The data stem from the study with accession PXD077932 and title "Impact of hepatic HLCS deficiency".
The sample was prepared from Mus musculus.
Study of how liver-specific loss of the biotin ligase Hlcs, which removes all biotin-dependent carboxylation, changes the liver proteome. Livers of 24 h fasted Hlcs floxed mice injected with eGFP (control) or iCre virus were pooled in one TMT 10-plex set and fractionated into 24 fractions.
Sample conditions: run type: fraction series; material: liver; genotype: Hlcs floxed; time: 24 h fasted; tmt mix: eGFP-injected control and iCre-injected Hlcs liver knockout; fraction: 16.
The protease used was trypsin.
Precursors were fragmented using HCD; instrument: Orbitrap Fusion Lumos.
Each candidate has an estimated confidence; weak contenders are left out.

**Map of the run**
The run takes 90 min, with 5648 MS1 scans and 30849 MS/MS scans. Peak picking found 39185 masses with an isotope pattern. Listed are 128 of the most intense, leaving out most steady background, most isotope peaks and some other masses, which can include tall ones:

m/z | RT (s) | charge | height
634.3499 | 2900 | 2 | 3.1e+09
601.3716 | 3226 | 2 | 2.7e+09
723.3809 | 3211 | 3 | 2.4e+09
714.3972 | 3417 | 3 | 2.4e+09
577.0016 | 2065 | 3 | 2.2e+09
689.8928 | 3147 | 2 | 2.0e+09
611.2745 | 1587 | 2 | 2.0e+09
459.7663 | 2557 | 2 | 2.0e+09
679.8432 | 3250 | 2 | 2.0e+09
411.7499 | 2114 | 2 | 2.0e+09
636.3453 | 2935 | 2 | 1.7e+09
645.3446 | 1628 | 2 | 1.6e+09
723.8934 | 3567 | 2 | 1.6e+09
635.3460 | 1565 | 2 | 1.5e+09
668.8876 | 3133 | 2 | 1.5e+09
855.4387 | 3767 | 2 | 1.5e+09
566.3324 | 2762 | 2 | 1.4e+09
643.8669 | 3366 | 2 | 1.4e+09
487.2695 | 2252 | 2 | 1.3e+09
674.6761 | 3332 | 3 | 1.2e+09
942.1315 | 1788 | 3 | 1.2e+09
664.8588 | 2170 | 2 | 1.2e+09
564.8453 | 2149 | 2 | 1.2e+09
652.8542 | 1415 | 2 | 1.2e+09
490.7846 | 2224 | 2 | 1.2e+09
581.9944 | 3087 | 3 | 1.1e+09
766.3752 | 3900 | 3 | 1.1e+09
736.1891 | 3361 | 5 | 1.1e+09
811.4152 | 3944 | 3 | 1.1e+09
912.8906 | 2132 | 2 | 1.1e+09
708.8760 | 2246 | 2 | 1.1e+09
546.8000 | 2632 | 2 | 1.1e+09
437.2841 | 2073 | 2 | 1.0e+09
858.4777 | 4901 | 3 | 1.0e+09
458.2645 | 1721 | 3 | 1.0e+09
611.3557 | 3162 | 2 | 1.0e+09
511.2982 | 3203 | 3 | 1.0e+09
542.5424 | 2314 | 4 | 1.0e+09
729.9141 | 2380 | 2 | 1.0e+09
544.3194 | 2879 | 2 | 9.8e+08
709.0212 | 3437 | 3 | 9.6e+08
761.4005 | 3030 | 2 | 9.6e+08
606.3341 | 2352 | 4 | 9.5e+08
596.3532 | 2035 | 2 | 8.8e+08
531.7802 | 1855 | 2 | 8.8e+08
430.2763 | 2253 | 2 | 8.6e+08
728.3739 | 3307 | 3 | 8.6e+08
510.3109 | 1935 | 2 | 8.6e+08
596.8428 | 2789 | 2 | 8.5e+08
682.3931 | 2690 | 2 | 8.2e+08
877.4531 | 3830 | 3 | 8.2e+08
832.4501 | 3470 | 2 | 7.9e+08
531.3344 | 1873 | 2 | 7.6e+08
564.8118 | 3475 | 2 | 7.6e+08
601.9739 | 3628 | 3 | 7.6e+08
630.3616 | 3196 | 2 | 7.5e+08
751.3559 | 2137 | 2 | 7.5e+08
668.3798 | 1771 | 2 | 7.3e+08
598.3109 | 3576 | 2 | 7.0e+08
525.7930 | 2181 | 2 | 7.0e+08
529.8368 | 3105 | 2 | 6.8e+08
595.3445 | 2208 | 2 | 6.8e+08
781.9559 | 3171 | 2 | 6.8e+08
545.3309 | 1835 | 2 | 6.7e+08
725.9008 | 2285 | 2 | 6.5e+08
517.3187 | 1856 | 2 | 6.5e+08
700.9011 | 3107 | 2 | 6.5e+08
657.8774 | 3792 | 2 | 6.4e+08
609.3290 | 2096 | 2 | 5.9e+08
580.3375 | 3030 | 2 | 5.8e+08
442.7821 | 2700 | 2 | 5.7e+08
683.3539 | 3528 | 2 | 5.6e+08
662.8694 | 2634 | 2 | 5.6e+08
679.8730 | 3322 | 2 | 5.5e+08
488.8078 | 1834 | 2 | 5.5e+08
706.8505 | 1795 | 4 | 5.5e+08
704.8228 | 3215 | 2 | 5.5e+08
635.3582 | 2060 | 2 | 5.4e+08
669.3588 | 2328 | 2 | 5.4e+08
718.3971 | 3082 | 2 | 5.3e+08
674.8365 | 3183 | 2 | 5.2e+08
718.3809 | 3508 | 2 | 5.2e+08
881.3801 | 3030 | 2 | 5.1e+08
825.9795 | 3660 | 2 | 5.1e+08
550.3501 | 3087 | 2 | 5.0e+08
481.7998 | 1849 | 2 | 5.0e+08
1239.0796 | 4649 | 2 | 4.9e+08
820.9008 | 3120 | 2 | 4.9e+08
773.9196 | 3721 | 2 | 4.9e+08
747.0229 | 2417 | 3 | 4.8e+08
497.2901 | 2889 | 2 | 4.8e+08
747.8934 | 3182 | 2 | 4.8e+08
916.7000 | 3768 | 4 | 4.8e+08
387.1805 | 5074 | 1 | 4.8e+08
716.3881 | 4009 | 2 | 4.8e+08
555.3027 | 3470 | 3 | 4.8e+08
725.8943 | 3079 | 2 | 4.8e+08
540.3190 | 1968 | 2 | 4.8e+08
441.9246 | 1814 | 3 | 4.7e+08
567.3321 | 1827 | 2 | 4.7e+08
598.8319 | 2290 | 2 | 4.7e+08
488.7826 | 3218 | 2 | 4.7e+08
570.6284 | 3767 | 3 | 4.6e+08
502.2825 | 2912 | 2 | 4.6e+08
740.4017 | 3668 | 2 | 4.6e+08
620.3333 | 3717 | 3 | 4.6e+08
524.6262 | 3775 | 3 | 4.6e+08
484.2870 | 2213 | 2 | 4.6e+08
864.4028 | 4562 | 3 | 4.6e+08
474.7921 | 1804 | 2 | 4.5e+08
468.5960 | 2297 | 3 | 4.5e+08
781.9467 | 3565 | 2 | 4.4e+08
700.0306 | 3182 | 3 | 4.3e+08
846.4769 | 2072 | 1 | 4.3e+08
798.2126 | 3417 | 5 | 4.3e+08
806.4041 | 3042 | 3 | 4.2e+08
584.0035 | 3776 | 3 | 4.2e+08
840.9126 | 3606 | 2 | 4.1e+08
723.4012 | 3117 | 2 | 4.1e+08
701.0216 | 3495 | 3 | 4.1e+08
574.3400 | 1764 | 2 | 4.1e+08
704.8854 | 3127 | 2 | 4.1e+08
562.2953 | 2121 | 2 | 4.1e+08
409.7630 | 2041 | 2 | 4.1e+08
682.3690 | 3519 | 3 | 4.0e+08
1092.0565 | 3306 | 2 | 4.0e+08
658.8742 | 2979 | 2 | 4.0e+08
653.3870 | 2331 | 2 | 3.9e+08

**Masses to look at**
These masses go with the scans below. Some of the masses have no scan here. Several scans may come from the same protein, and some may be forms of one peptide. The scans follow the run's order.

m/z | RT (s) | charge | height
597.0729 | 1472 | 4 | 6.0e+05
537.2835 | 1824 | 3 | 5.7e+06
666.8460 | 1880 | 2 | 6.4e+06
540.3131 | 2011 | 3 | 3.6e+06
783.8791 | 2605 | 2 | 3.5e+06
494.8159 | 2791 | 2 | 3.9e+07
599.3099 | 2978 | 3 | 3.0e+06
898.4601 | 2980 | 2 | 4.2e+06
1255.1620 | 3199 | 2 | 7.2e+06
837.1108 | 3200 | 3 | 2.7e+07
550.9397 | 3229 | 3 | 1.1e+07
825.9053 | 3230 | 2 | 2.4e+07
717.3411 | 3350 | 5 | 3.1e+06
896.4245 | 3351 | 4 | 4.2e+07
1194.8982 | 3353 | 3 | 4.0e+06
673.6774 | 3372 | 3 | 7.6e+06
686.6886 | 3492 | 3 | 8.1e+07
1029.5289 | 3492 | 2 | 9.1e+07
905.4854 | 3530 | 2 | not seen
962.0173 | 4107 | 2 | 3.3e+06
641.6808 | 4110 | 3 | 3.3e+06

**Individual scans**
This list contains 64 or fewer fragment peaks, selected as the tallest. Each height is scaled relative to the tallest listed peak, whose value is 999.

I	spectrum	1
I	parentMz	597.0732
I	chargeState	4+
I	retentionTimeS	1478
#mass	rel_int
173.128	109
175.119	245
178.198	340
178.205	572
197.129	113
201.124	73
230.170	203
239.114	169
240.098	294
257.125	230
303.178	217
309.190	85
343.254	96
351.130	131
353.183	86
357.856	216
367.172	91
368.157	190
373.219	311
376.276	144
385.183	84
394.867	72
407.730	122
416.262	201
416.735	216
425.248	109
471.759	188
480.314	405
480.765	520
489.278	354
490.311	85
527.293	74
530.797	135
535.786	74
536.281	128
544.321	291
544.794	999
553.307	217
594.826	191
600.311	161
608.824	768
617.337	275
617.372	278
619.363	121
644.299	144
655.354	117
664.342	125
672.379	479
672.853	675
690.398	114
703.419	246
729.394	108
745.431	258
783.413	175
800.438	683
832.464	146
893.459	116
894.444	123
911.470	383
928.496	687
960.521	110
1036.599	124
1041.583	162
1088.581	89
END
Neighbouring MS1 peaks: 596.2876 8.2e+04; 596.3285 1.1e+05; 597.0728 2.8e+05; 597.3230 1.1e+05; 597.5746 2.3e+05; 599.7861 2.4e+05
Top candidate: (tmt)-LHHQSQQQQIQQQQLQR (99%)
Protein: Mediator of RNA polymerase II transcription subunit 15 (Med15, Q924H2)
Assignments: 175.119 y1, 303.178 y2, 416.262 y3, 544.321 y4, 672.379 y5, 800.438 y6, 928.496 y7, 1041.583 y8, 343.254 b1, 480.314 b2, 617.372 b3, 309.190 b3(2+), 745.431 b4, 373.219 b4(2+), 832.464 b5, 416.735 b5(2+), 960.521 b6, 480.765 b6(2+), 1088.581 b7, 544.794 b7(2+), 608.824 b8(2+), 672.853 b9(2+), 729.394 b10(2+), 527.293 y4-NH3, 655.354 y5-NH3, 783.413 y6-NH3, 911.470 y7-NH3, 407.730 b5-H2O(2+), 471.759 b6-H2O(2+), 535.786 b7-H2O(2+), 536.281 b7-NH3(2+), 600.311 b8-NH3(2+), 664.342 b9-NH3(2+), 257.125 int(QQ), 385.183 int(QQQ), 230.170 tag ion

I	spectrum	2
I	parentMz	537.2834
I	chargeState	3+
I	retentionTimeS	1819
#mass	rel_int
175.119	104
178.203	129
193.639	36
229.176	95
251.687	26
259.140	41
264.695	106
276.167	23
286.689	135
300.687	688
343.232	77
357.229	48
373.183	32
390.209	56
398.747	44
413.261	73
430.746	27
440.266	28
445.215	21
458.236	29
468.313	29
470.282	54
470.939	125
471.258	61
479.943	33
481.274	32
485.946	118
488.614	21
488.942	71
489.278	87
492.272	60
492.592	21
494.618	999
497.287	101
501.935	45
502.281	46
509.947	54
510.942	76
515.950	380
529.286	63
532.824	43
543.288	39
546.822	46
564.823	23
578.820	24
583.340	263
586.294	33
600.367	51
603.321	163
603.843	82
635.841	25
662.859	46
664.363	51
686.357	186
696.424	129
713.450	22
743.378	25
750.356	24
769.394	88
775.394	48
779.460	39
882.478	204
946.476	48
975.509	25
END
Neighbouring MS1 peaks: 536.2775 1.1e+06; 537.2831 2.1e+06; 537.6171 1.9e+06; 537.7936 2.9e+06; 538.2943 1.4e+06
Top candidate: (tmt)-RVDLM(ox)M(ox)NVNTR (99%)
Protein: Hydroxysteroid dehydrogenase-like protein 2 (Hsdl2, Q2TPA8)
Assignments: 175.119 y1, 276.167 y2, 390.209 y3, 489.278 y4, 603.321 y5, 750.356 y6, 193.639 b1(2+), 600.367 b3, 300.687 b3(2+), 713.450 b4, 357.229 b4(2+), 430.746 b5(2+), 259.140 y2-NH3, 373.183 y3-NH3, 586.294 y5-NH3, 686.357 y6-CH4SO, 946.476 y8-CH4SO, 468.313 b2-NH3, 583.340 b3-NH3, 696.424 b4-NH3, 515.950 precursor-CH4SO(3+)

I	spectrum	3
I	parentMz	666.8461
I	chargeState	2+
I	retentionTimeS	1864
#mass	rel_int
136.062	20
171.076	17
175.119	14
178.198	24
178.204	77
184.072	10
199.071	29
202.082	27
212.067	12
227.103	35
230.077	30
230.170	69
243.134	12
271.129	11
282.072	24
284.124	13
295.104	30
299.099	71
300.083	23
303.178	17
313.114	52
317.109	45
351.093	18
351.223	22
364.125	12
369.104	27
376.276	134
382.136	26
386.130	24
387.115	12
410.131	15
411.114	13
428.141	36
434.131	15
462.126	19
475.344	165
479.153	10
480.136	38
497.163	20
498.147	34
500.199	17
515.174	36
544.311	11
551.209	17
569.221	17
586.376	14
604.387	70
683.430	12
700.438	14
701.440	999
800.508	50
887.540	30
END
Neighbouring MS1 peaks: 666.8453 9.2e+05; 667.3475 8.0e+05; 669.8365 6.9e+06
Top candidate: ESNDSVPEVK(tmt) (99%)
Protein: Hydroxysteroid dehydrogenase-like protein 2 (Hsdl2, Q2TPA8)
Assignments: 376.276 y1, 475.344 y2, 604.387 y3, 701.440 y4, 800.508 y5, 887.540 y6, 586.376 y3-H2O, 683.430 y4-H2O, 199.071 b2-H2O, 313.114 b3-H2O, 428.141 b4-H2O, 515.174 b5-H2O, 184.072 int(SN-H2O), 202.082 int(SN), 227.103 int(PE), 230.077 int(ND), 299.099 int(SND-H2O), 317.109 int(SND), 230.170 tag ion

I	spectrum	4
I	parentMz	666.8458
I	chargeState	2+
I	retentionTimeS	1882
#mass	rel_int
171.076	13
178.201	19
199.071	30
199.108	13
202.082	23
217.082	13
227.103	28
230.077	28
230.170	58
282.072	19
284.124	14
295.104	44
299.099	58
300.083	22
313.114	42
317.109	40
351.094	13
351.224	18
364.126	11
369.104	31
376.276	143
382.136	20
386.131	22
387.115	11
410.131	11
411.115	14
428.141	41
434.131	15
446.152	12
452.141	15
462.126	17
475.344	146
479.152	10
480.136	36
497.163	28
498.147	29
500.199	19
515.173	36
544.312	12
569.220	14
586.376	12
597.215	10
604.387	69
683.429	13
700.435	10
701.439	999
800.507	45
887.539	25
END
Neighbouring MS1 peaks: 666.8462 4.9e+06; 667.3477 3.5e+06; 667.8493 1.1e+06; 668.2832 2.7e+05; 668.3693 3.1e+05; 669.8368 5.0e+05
The same precursor as scan 3 and at about the same time. Recurring here: that scan's y1, y2, y3, y4, y5 and y6.
Top candidate: ESNDSVPEVK(tmt) (99%)
Protein: Hydroxysteroid dehydrogenase-like protein 2 (Hsdl2, Q2TPA8)
Assignments: 376.276 y1, 475.344 y2, 604.387 y3, 701.439 y4, 800.507 y5, 887.539 y6, 217.082 b2, 446.152 b4, 586.376 y3-H2O, 683.429 y4-H2O, 199.071 b2-H2O, 313.114 b3-H2O, 428.141 b4-H2O, 515.173 b5-H2O, 199.108 int(PE-CO), 202.082 int(SN), 227.103 int(PE), 230.077 int(ND), 299.099 int(SND-H2O), 317.109 int(SND), 230.170 tag ion

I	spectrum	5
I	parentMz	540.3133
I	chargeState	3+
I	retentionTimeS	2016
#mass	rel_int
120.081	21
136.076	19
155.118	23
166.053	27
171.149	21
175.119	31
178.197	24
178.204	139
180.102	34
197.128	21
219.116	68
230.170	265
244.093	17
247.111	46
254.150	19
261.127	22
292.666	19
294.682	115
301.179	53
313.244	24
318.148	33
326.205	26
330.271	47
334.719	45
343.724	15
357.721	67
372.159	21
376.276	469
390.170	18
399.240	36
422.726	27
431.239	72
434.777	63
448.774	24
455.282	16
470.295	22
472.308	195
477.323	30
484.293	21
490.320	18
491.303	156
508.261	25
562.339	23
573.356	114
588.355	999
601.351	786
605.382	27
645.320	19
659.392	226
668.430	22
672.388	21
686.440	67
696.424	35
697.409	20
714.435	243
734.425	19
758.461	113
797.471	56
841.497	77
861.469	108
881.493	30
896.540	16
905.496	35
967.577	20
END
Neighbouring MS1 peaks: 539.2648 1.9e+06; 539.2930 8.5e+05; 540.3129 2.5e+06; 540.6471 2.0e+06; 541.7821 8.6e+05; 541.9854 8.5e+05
Top candidate: K(tmt)NEIM(ox)VAPDK(tmt) (90%); or (tmt)-KNEIM(ox)VAPDK(tmt) (5%)
Positional isomers that this scan does not fully resolve.
Protein: Dynein light chain roadblock-type 1 (Dynlrb1, P62627)
Assignments under the best match: 376.276 y1, 491.303 y2, 588.355 y3, 294.682 y3(2+), 659.392 y4, 758.461 y5, 905.496 y6, 472.308 b2, 601.351 b3, 301.179 b3(2+), 714.435 b4, 357.721 b4(2+), 861.469 b5, 431.239 b5(2+), 841.497 y6-CH4SO, 455.282 b2-NH3, 292.666 b3-NH3(2+), 696.424 b4-H2O, 697.409 b4-NH3, 797.471 b5-CH4SO, 422.726 b5-NH3(2+), 896.540 b6-CH4SO, 967.577 b7-CH4SO, 330.271 a1, 573.356 a3, 686.440 a4, 219.116 int(M(ox)V-CO), 244.093 int(NE), 247.111 int(M(ox)V), 261.127 int(IM(ox)), 318.148 int(M(ox)VA), 372.159 int(EIM(ox)-H2O), 390.170 int(EIM(ox)), 230.170 tag ion

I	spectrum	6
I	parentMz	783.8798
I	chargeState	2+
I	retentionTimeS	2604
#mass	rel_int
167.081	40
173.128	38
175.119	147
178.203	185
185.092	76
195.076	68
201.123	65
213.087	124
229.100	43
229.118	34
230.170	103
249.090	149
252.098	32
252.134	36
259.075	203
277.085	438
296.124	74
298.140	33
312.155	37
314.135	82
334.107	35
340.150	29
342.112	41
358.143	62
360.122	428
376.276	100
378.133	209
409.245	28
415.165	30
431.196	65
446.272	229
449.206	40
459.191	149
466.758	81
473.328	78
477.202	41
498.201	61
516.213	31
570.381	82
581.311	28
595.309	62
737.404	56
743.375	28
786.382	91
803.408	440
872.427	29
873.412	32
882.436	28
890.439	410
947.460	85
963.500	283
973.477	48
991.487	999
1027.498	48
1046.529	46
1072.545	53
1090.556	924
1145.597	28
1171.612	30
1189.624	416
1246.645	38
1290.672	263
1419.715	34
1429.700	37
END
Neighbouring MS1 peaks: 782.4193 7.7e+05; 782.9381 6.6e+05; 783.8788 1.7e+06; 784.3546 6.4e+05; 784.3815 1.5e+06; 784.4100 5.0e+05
Top candidate: M(ox)ETVVTSPMEGTIR (99%)
Protein: Pyruvate carboxylase, mitochondrial (Pc, Q05920)
Assignments: 175.119 y1, 446.272 y4, 803.408 y7, 890.439 y8, 991.487 y9, 1090.556 y10, 1189.624 y11, 1290.672 y12, 1419.715 y13, 277.085 b2, 378.133 b3, 477.202 b4, 786.382 y7-NH3, 872.427 y8-H2O, 873.412 y8-NH3, 973.477 y9-H2O, 1072.545 y10-H2O, 1171.612 y11-H2O, 213.087 b2-CH4SO, 259.075 b2-H2O, 314.135 b3-CH4SO, 360.122 b3-H2O, 459.191 b4-H2O, 249.090 a2, 449.206 a4, 167.081 int(SP-H2O), 173.128 int(TV-CO), 185.092 int(SP), 201.123 int(TV), 229.100 int(PM), 358.143 int(PME), 415.165 int(PMEG), 516.213 int(PMEGT)

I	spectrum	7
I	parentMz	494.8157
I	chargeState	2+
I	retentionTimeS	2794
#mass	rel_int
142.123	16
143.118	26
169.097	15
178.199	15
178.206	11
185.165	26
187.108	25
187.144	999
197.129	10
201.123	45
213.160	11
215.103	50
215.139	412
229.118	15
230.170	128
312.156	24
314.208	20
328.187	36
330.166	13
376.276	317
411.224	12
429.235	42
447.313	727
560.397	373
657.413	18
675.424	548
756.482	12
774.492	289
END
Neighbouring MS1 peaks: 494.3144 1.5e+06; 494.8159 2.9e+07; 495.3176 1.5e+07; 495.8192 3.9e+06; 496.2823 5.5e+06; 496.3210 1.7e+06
Top candidate: TLVDIAK(tmt) (98%)
Protein: T-complex protein 1 subunit eta (Cct7, P80313) (or a close relative)
Assignments: 376.276 y1, 447.313 y2, 560.397 y3, 675.424 y4, 774.492 y5, 215.139 b2, 314.208 b3, 429.235 b4, 657.413 y4-H2O, 756.482 y5-H2O, 197.129 b2-H2O, 411.224 b4-H2O, 187.144 a2, 185.165 int(LV-CO), 187.108 int(VD-CO), 201.123 int(DI-CO), 213.160 int(LV), 215.103 int(VD), 229.118 int(DI), 328.187 int(LVD), 230.170 tag ion

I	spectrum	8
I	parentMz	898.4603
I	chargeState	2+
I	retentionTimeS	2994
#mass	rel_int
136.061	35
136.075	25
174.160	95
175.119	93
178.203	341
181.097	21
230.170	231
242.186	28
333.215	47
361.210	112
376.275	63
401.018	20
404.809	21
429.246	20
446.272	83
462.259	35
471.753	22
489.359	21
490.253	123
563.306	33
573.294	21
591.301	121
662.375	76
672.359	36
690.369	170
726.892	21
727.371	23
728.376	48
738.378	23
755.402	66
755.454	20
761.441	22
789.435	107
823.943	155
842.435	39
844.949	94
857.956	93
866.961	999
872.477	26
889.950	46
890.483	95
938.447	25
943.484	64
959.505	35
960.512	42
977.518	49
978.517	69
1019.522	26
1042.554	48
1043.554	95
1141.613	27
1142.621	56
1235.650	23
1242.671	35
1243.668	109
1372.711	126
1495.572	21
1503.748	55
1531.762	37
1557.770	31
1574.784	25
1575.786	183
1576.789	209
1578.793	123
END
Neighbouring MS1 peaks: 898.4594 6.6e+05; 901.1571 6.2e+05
Top candidate: (tmt)-METVVTSPM(ox)EGTIR (99%)
Protein: Pyruvate carboxylase, mitochondrial (Pc, Q05920)
Assignments: 175.119 y1, 446.272 y4, 361.210 b1, 490.253 b2, 591.301 b3, 690.369 b4, 789.435 b5, 890.483 b6, 977.518 b7, 429.246 y4-NH3, 755.402 y7-CH4SO, 842.435 y8-CH4SO, 943.484 y9-CH4SO, 1042.554 y10-CH4SO, 1141.613 y11-CH4SO, 1242.671 y12-CH4SO, 573.294 b3-H2O, 672.359 b4-H2O, 872.477 b6-H2O, 959.505 b7-H2O, 333.215 a1, 462.259 a2, 563.306 a3, 662.375 a4, 761.441 a5, 889.950 precursor-NH3(2+), 230.170 tag ion, 960.512 b7-H2O isotope

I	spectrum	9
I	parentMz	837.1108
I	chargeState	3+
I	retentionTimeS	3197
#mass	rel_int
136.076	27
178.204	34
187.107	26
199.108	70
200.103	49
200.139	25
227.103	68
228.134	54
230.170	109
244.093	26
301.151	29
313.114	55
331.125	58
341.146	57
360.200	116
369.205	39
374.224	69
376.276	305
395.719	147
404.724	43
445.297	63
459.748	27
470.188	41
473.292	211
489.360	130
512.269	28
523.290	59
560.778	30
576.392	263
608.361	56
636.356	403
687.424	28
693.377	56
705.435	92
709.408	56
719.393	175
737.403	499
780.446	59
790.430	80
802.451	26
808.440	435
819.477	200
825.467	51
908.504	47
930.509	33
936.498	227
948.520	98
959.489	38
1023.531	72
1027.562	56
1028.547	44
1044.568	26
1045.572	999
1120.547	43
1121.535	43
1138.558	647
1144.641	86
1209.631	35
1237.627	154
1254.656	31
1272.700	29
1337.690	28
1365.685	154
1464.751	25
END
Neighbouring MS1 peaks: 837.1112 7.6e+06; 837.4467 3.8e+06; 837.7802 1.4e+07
Top candidate: (tmt)-GSVYTAQSDVQVPENESIK(tmt) (99%)
Protein: Junctional adhesion molecule A (F11r, O88792)
Assignments: 376.276 y1, 489.360 y2, 576.392 y3, 705.435 y4, 819.477 y5, 948.520 y6, 1045.572 y7, 523.290 y7(2+), 1144.641 y8, 1272.700 y9, 374.224 b2, 473.292 b3, 636.356 b4, 737.403 b5, 808.440 b6, 936.498 b7, 1023.531 b8, 1138.558 b9, 1237.627 b10, 1365.685 b11, 1464.751 b12, 687.424 y4-H2O, 802.451 y5-NH3, 930.509 y6-H2O, 1027.562 y7-H2O, 1028.547 y7-NH3, 719.393 b5-H2O, 790.430 b6-H2O, 1120.547 b9-H2O, 1121.535 b9-NH3, 445.297 a3, 608.361 a4, 709.408 a5, 780.446 a6, 908.504 a7, 1209.631 a10, 1337.690 a11, 187.107 int(SV), 199.108 int(PE-CO), 200.103 int(AQ), 200.139 int(VQ-CO), 227.103 int(PE), 228.134 int(VQ), 244.093 int(EN), 301.151 int(TAQ), 313.114 int(QSD-H2O), 331.125 int(QSD), 341.146 int(PEN), 470.188 int(PENE), 136.076 imm. Y, 230.170 tag ion

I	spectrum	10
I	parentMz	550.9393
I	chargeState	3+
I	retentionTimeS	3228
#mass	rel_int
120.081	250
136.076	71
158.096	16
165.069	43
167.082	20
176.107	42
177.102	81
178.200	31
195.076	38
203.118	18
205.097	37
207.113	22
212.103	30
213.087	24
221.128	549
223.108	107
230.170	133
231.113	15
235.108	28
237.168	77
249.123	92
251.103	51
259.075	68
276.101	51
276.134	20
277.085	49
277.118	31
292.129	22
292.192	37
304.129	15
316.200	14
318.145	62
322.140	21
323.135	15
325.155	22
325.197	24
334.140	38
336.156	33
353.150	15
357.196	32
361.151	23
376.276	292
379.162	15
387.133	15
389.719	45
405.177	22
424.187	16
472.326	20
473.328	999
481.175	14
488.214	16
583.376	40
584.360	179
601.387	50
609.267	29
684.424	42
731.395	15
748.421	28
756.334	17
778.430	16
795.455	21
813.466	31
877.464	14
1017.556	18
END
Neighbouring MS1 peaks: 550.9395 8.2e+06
Top candidate: TFSYAGFEM(ox)QPK(tmt) (99%)
Protein: T-complex protein 1 subunit eta (Cct7, P80313)
Assignments: 376.276 y1, 473.328 y2, 237.168 y2(2+), 601.387 y3, 748.421 y4, 877.464 y5, 249.123 b2, 336.156 b3, 583.376 y3-H2O, 584.360 y3-NH3, 684.424 y4-CH4SO, 731.395 y4-NH3, 813.466 y5-CH4SO, 1017.556 y7-CH4SO, 231.113 b2-H2O, 318.145 b3-H2O, 609.267 b6-H2O, 756.334 b7-H2O, 221.128 a2, 177.102 int(GF-CO), 205.097 int(GF), 207.113 int(FS-CO), 223.108 int(SY-CO), 235.108 int(FS), 251.103 int(SY), 259.075 int(EM(ox)-H2O), 276.101 int(M(ox)Q), 276.134 int(AGF), 277.085 int(EM(ox)), 277.118 int(FE), 292.129 int(YAG), 304.129 int(SYA-H2O), 322.140 int(SYA), 334.140 int(GFE), 379.162 int(SYAG), 405.177 int(AGFE), 481.175 int(GFEM(ox)), 120.081 imm. F, 136.076 imm. Y, 230.170 tag ion

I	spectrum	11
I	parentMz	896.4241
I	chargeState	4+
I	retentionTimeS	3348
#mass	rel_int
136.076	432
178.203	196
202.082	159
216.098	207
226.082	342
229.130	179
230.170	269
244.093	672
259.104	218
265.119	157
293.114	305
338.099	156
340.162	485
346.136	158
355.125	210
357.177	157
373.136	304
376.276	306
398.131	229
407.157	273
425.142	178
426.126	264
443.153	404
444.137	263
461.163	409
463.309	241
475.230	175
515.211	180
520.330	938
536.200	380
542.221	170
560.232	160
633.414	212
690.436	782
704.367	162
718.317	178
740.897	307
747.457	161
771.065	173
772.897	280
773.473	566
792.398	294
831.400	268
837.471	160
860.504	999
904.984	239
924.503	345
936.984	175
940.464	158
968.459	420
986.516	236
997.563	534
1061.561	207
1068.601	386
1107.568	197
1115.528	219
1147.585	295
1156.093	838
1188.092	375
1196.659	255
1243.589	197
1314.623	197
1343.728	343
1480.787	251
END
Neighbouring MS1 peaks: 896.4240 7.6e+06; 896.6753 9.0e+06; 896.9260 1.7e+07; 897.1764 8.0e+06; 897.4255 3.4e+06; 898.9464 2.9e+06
Top candidate: SGNSDVYENEIPGGQYTNLHFQAHSM(ox)GLGSK(tmt) (99%)
Protein: Pyruvate carboxylase, mitochondrial (Pc, Q05920)
Assignments: 376.276 y1, 463.309 y2, 520.330 y3, 633.414 y4, 690.436 y5, 837.471 y6, 924.503 y7, 1061.561 y8, 704.367 y11(2+), 772.897 y12(2+), 936.984 y15(2+), 1188.092 y20(2+), 792.398 y20(3+), 259.104 b3, 346.136 b4, 461.163 b5, 560.232 b6, 773.473 y6-CH4SO, 860.504 y7-CH4SO, 997.563 y8-CH4SO, 1068.601 y9-CH4SO, 1196.659 y10-CH4SO, 1343.728 y11-CH4SO, 1480.787 y12-CH4SO, 740.897 y12-CH4SO(2+), 904.984 y15-CH4SO(2+), 1156.093 y20-CH4SO(2+), 443.153 b5-H2O, 444.137 b5-NH3, 542.221 b6-H2O, 340.162 int(PGGQ), 355.125 int(ENE-H2O), 357.177 int(NEI), 373.136 int(ENE), 407.157 int(YEN), 536.200 int(YENE), 136.076 imm. Y, 230.170 tag ion

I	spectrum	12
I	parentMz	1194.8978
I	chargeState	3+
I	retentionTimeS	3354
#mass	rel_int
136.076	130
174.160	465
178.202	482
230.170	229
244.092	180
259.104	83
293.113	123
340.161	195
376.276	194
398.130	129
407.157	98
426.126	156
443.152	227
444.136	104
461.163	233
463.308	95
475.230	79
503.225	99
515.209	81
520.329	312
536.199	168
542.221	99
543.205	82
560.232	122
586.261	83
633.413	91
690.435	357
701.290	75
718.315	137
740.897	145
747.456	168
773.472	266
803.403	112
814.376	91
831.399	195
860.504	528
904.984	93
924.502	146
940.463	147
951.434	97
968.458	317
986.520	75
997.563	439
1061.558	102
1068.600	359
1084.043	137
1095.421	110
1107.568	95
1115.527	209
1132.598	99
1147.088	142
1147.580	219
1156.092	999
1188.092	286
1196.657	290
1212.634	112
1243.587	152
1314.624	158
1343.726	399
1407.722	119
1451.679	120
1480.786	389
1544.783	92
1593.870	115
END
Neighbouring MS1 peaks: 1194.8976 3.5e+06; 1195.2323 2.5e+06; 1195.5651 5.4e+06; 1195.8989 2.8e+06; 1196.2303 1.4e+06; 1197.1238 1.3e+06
Same neutral mass as scan 11, at another charge and at about the same time. Recurring here: that scan's y1, y2, y3, y4, y5, y7, y8 and y20(2+).
Top candidate: SGNSDVYENEIPGGQYTNLHFQAHSM(ox)GLGSK(tmt) (99%)
Protein: Pyruvate carboxylase, mitochondrial (Pc, Q05920)
Assignments: 376.276 y1, 463.308 y2, 520.329 y3, 633.413 y4, 690.435 y5, 924.502 y7, 1061.558 y8, 1132.598 y9, 1407.722 y11, 1544.783 y12, 1188.092 y20(2+), 259.104 b3, 461.163 b5, 560.232 b6, 1095.421 b10, 773.472 y6-CH4SO, 860.504 y7-CH4SO, 997.563 y8-CH4SO, 1068.600 y9-CH4SO, 1196.657 y10-CH4SO, 1343.726 y11-CH4SO, 1480.786 y12-CH4SO, 1593.870 y13-CH4SO, 1156.092 y20-CH4SO(2+), 443.152 b5-H2O, 444.136 b5-NH3, 542.221 b6-H2O, 543.205 b6-NH3, 340.161 int(PGGQ), 407.157 int(YEN), 503.225 int(PGGQY), 536.199 int(YENE), 136.076 imm. Y, 230.170 tag ion

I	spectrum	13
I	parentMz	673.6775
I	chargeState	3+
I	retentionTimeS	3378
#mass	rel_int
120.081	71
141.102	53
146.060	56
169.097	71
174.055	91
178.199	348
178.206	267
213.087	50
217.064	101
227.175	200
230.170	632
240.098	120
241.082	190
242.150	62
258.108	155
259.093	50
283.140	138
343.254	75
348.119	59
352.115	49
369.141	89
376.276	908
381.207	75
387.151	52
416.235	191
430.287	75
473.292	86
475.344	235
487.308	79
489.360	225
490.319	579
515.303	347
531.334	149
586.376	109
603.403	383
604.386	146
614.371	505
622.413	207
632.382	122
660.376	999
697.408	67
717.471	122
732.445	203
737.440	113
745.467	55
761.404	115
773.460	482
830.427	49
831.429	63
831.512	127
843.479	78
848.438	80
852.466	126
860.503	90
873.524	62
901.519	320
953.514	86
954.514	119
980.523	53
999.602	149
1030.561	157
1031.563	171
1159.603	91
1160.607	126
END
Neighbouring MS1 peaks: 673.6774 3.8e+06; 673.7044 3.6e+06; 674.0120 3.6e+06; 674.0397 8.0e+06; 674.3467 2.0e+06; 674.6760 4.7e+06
Top candidate: (tmt)-ADVVM(ox)SM(ox)ATDDFVK(tmt) (99%)
Protein: Hydroxysteroid dehydrogenase-like protein 2 (Hsdl2, Q2TPA8)
Assignments: 376.276 y1, 475.344 y2, 622.413 y3, 737.440 y4, 852.466 y5, 953.514 y6, 416.235 b2, 515.303 b3, 614.371 b4, 761.404 b5, 848.438 b6, 697.408 b5-CH4SO, 830.427 b6-H2O, 487.308 a3, 586.376 a4, 120.081 imm. F, 230.170 tag ion
Likely also present: (tmt)-LSTELQEEQELNK(tmt)/3 at m/z 673.70, with 430.287 b2, 490.319 y2, 531.334 b3, 603.403 y3, 660.376 b4, 732.445 y4, 773.460 b5, 860.503 y5, 901.519 b6, 1030.561 b7, 1159.603 b8

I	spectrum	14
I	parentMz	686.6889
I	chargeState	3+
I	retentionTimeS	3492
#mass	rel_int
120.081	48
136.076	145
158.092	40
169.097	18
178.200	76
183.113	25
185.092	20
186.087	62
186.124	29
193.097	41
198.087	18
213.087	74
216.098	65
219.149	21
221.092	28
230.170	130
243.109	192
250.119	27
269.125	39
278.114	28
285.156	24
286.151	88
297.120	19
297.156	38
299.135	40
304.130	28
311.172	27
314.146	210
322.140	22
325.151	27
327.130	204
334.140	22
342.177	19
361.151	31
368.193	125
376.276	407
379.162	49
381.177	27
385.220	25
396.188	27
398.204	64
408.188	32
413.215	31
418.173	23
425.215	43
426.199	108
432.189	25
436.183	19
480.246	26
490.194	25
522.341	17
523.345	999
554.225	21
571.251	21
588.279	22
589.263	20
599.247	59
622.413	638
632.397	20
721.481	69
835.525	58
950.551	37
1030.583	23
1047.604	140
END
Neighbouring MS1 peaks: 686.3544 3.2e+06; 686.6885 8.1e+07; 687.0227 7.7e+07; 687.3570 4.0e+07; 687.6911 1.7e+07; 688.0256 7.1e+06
Top candidate: GANAVGYTNYPDNVVFK(tmt) (99%)
Protein: Pyruvate carboxylase, mitochondrial (Pc, Q05920)
Assignments: 376.276 y1, 523.345 y2, 622.413 y3, 721.481 y4, 835.525 y5, 950.551 y6, 1047.604 y7, 243.109 b3, 314.146 b4, 413.215 b5, 1030.583 y7-NH3, 297.120 b4-NH3, 396.188 b5-NH3, 286.151 a4, 385.220 a5, 158.092 int(AN-CO), 185.092 int(PD-CO), 186.087 int(AN), 193.097 int(GY-CO), 198.087 int(TN-H2O), 213.087 int(PD), 216.098 int(TN), 221.092 int(GY), 250.119 int(NY-CO), 278.114 int(NY), 285.156 int(NAV), 304.130 int(GYT-H2O), 322.140 int(GYT), 327.130 int(PDN), 342.177 int(NAVG), 361.151 int(YTN-H2O), 379.162 int(YTN), 426.199 int(PDNV), 436.183 int(GYTN), 490.194 int(NYPD), 120.081 imm. F, 136.076 imm. Y, 230.170 tag ion

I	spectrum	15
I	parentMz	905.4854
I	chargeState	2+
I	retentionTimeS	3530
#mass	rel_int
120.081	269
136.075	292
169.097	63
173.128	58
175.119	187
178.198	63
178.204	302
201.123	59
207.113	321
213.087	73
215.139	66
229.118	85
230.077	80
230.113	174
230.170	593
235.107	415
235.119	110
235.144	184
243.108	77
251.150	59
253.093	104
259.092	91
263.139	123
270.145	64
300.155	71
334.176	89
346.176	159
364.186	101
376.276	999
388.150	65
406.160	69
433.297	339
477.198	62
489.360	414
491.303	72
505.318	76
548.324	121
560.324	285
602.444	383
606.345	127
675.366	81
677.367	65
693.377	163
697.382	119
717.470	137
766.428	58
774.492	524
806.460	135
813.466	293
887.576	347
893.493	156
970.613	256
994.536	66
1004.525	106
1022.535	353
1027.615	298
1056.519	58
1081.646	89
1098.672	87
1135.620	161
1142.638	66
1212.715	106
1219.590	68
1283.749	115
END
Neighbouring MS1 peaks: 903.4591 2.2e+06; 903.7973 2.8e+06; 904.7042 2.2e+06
Top candidate: AYVEANQM(ox)LGDLIK(tmt) (99%)
Protein: Pyruvate carboxylase, mitochondrial (Pc, Q05920)
Assignments: 376.276 y1, 489.360 y2, 602.444 y3, 717.470 y4, 774.492 y5, 887.576 y6, 235.107 b2, 334.176 b3, 970.613 y7-CH4SO, 1098.672 y8-CH4SO, 1212.715 y9-CH4SO, 1283.749 y10-CH4SO, 207.113 a2, 300.155 int(VEA), 136.075 imm. Y, 230.170 tag ion

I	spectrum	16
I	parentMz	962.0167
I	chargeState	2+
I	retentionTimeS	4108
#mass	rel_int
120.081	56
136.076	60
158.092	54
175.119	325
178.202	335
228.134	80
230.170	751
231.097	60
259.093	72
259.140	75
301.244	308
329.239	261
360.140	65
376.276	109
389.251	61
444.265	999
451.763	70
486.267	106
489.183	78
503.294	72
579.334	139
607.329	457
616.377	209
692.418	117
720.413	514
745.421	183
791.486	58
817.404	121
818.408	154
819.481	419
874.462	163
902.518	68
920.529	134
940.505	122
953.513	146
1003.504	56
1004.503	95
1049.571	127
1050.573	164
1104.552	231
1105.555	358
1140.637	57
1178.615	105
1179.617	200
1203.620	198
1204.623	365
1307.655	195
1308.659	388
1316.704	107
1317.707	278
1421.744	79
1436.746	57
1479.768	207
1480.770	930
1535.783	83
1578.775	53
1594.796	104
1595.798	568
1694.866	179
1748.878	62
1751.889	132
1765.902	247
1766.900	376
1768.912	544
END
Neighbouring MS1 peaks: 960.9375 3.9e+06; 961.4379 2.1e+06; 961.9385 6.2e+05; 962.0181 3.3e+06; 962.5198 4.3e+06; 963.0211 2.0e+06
Top candidate: (tmt)-VDYLVTEEEINLTR (99%)
Protein: Synaptojanin-2-binding protein (Synj2bp, Q9D6K5)
Assignments: 175.119 y1, 389.251 y3, 503.294 y4, 616.377 y5, 745.421 y6, 874.462 y7, 1003.504 y8, 1104.552 y9, 1203.620 y10, 1316.704 y11, 1479.768 y12, 1594.796 y13, 329.239 b1, 444.265 b2, 607.329 b3, 720.413 b4, 819.481 b5, 920.529 b6, 1049.571 b7, 1178.615 b8, 1307.655 b9, 158.092 y1-NH3, 259.140 y2-NH3, 486.267 y4-NH3, 902.518 b6-H2O, 301.244 a1, 579.334 a3, 692.418 a4, 791.486 a5, 228.134 int(IN), 231.097 int(TE), 259.093 int(EE), 360.140 int(TEE), 489.183 int(TEEE), 136.076 imm. Y, 230.170 tag ion, 1050.573 b7 isotope

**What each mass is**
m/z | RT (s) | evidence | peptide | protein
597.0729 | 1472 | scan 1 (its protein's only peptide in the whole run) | (tmt)-LHHQSQQQQIQQQQLQR | Med15 (rests on one peptide)
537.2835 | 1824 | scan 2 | (tmt)-RVDLM(ox)M(ox)NVNTR | Hsdl2
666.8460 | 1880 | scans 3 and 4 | ESNDSVPEVK(tmt) | Hsdl2
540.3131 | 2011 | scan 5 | K(tmt)NEIM(ox)VAPDK(tmt) (site uncertain) | Dynlrb1
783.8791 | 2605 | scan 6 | M(ox)ETVVTSPMEGTIR | Pc
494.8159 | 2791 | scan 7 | TLVDIAK(tmt) | Cct7 (or a close relative)
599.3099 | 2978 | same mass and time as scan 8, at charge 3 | (tmt)-METVVTSPM(ox)EGTIR | Pc
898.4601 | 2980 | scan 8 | (tmt)-METVVTSPM(ox)EGTIR | Pc
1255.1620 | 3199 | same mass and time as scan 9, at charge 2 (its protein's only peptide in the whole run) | (tmt)-GSVYTAQSDVQVPENESIK(tmt) | F11r (rests on one peptide)
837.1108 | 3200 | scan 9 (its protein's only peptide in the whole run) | (tmt)-GSVYTAQSDVQVPENESIK(tmt) | F11r (rests on one peptide)
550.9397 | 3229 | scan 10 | TFSYAGFEM(ox)QPK(tmt) | Cct7
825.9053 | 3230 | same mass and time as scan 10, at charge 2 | TFSYAGFEM(ox)QPK(tmt) | Cct7
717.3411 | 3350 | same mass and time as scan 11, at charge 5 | SGNSDVYENEIPGGQYTNLHFQAHSM(ox)GLGSK(tmt) | Pc
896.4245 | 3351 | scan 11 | SGNSDVYENEIPGGQYTNLHFQAHSM(ox)GLGSK(tmt) | Pc
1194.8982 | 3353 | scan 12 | SGNSDVYENEIPGGQYTNLHFQAHSM(ox)GLGSK(tmt) | Pc
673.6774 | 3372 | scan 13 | (tmt)-ADVVM(ox)SM(ox)ATDDFVK(tmt) | Hsdl2
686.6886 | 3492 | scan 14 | GANAVGYTNYPDNVVFK(tmt) | Pc
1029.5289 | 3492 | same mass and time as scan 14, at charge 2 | GANAVGYTNYPDNVVFK(tmt) | Pc
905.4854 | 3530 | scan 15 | AYVEANQM(ox)LGDLIK(tmt) | Pc
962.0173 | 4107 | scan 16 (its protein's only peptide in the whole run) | (tmt)-VDYLVTEEEINLTR | Synj2bp (rests on one peptide)
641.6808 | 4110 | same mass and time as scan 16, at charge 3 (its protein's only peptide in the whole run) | (tmt)-VDYLVTEEEINLTR | Synj2bp (rests on one peptide)

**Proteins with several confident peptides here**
- Scans 2, 3, 4 and 13: 3 peptides of Hydroxysteroid dehydrogenase-like protein 2 (Hsdl2, Q2TPA8). These scans cover residues 117-127, 286-295 and 437-450 of its 490 residues.
- Scans 6, 8, 11, 12, 14 and 15: 4 peptides of Pyruvate carboxylase, mitochondrial (Pc, Q05920). These scans cover residues 645-661, 856-886, 893-906 and 1145-1158 of its 1178 residues.
- Scans 7 and 10: 2 peptides of T-complex protein 1 subunit eta (Cct7, P80313). These scans cover residues 78-84 and 219-230 of its 544 residues. 1 of the peptides could also come from a close relative.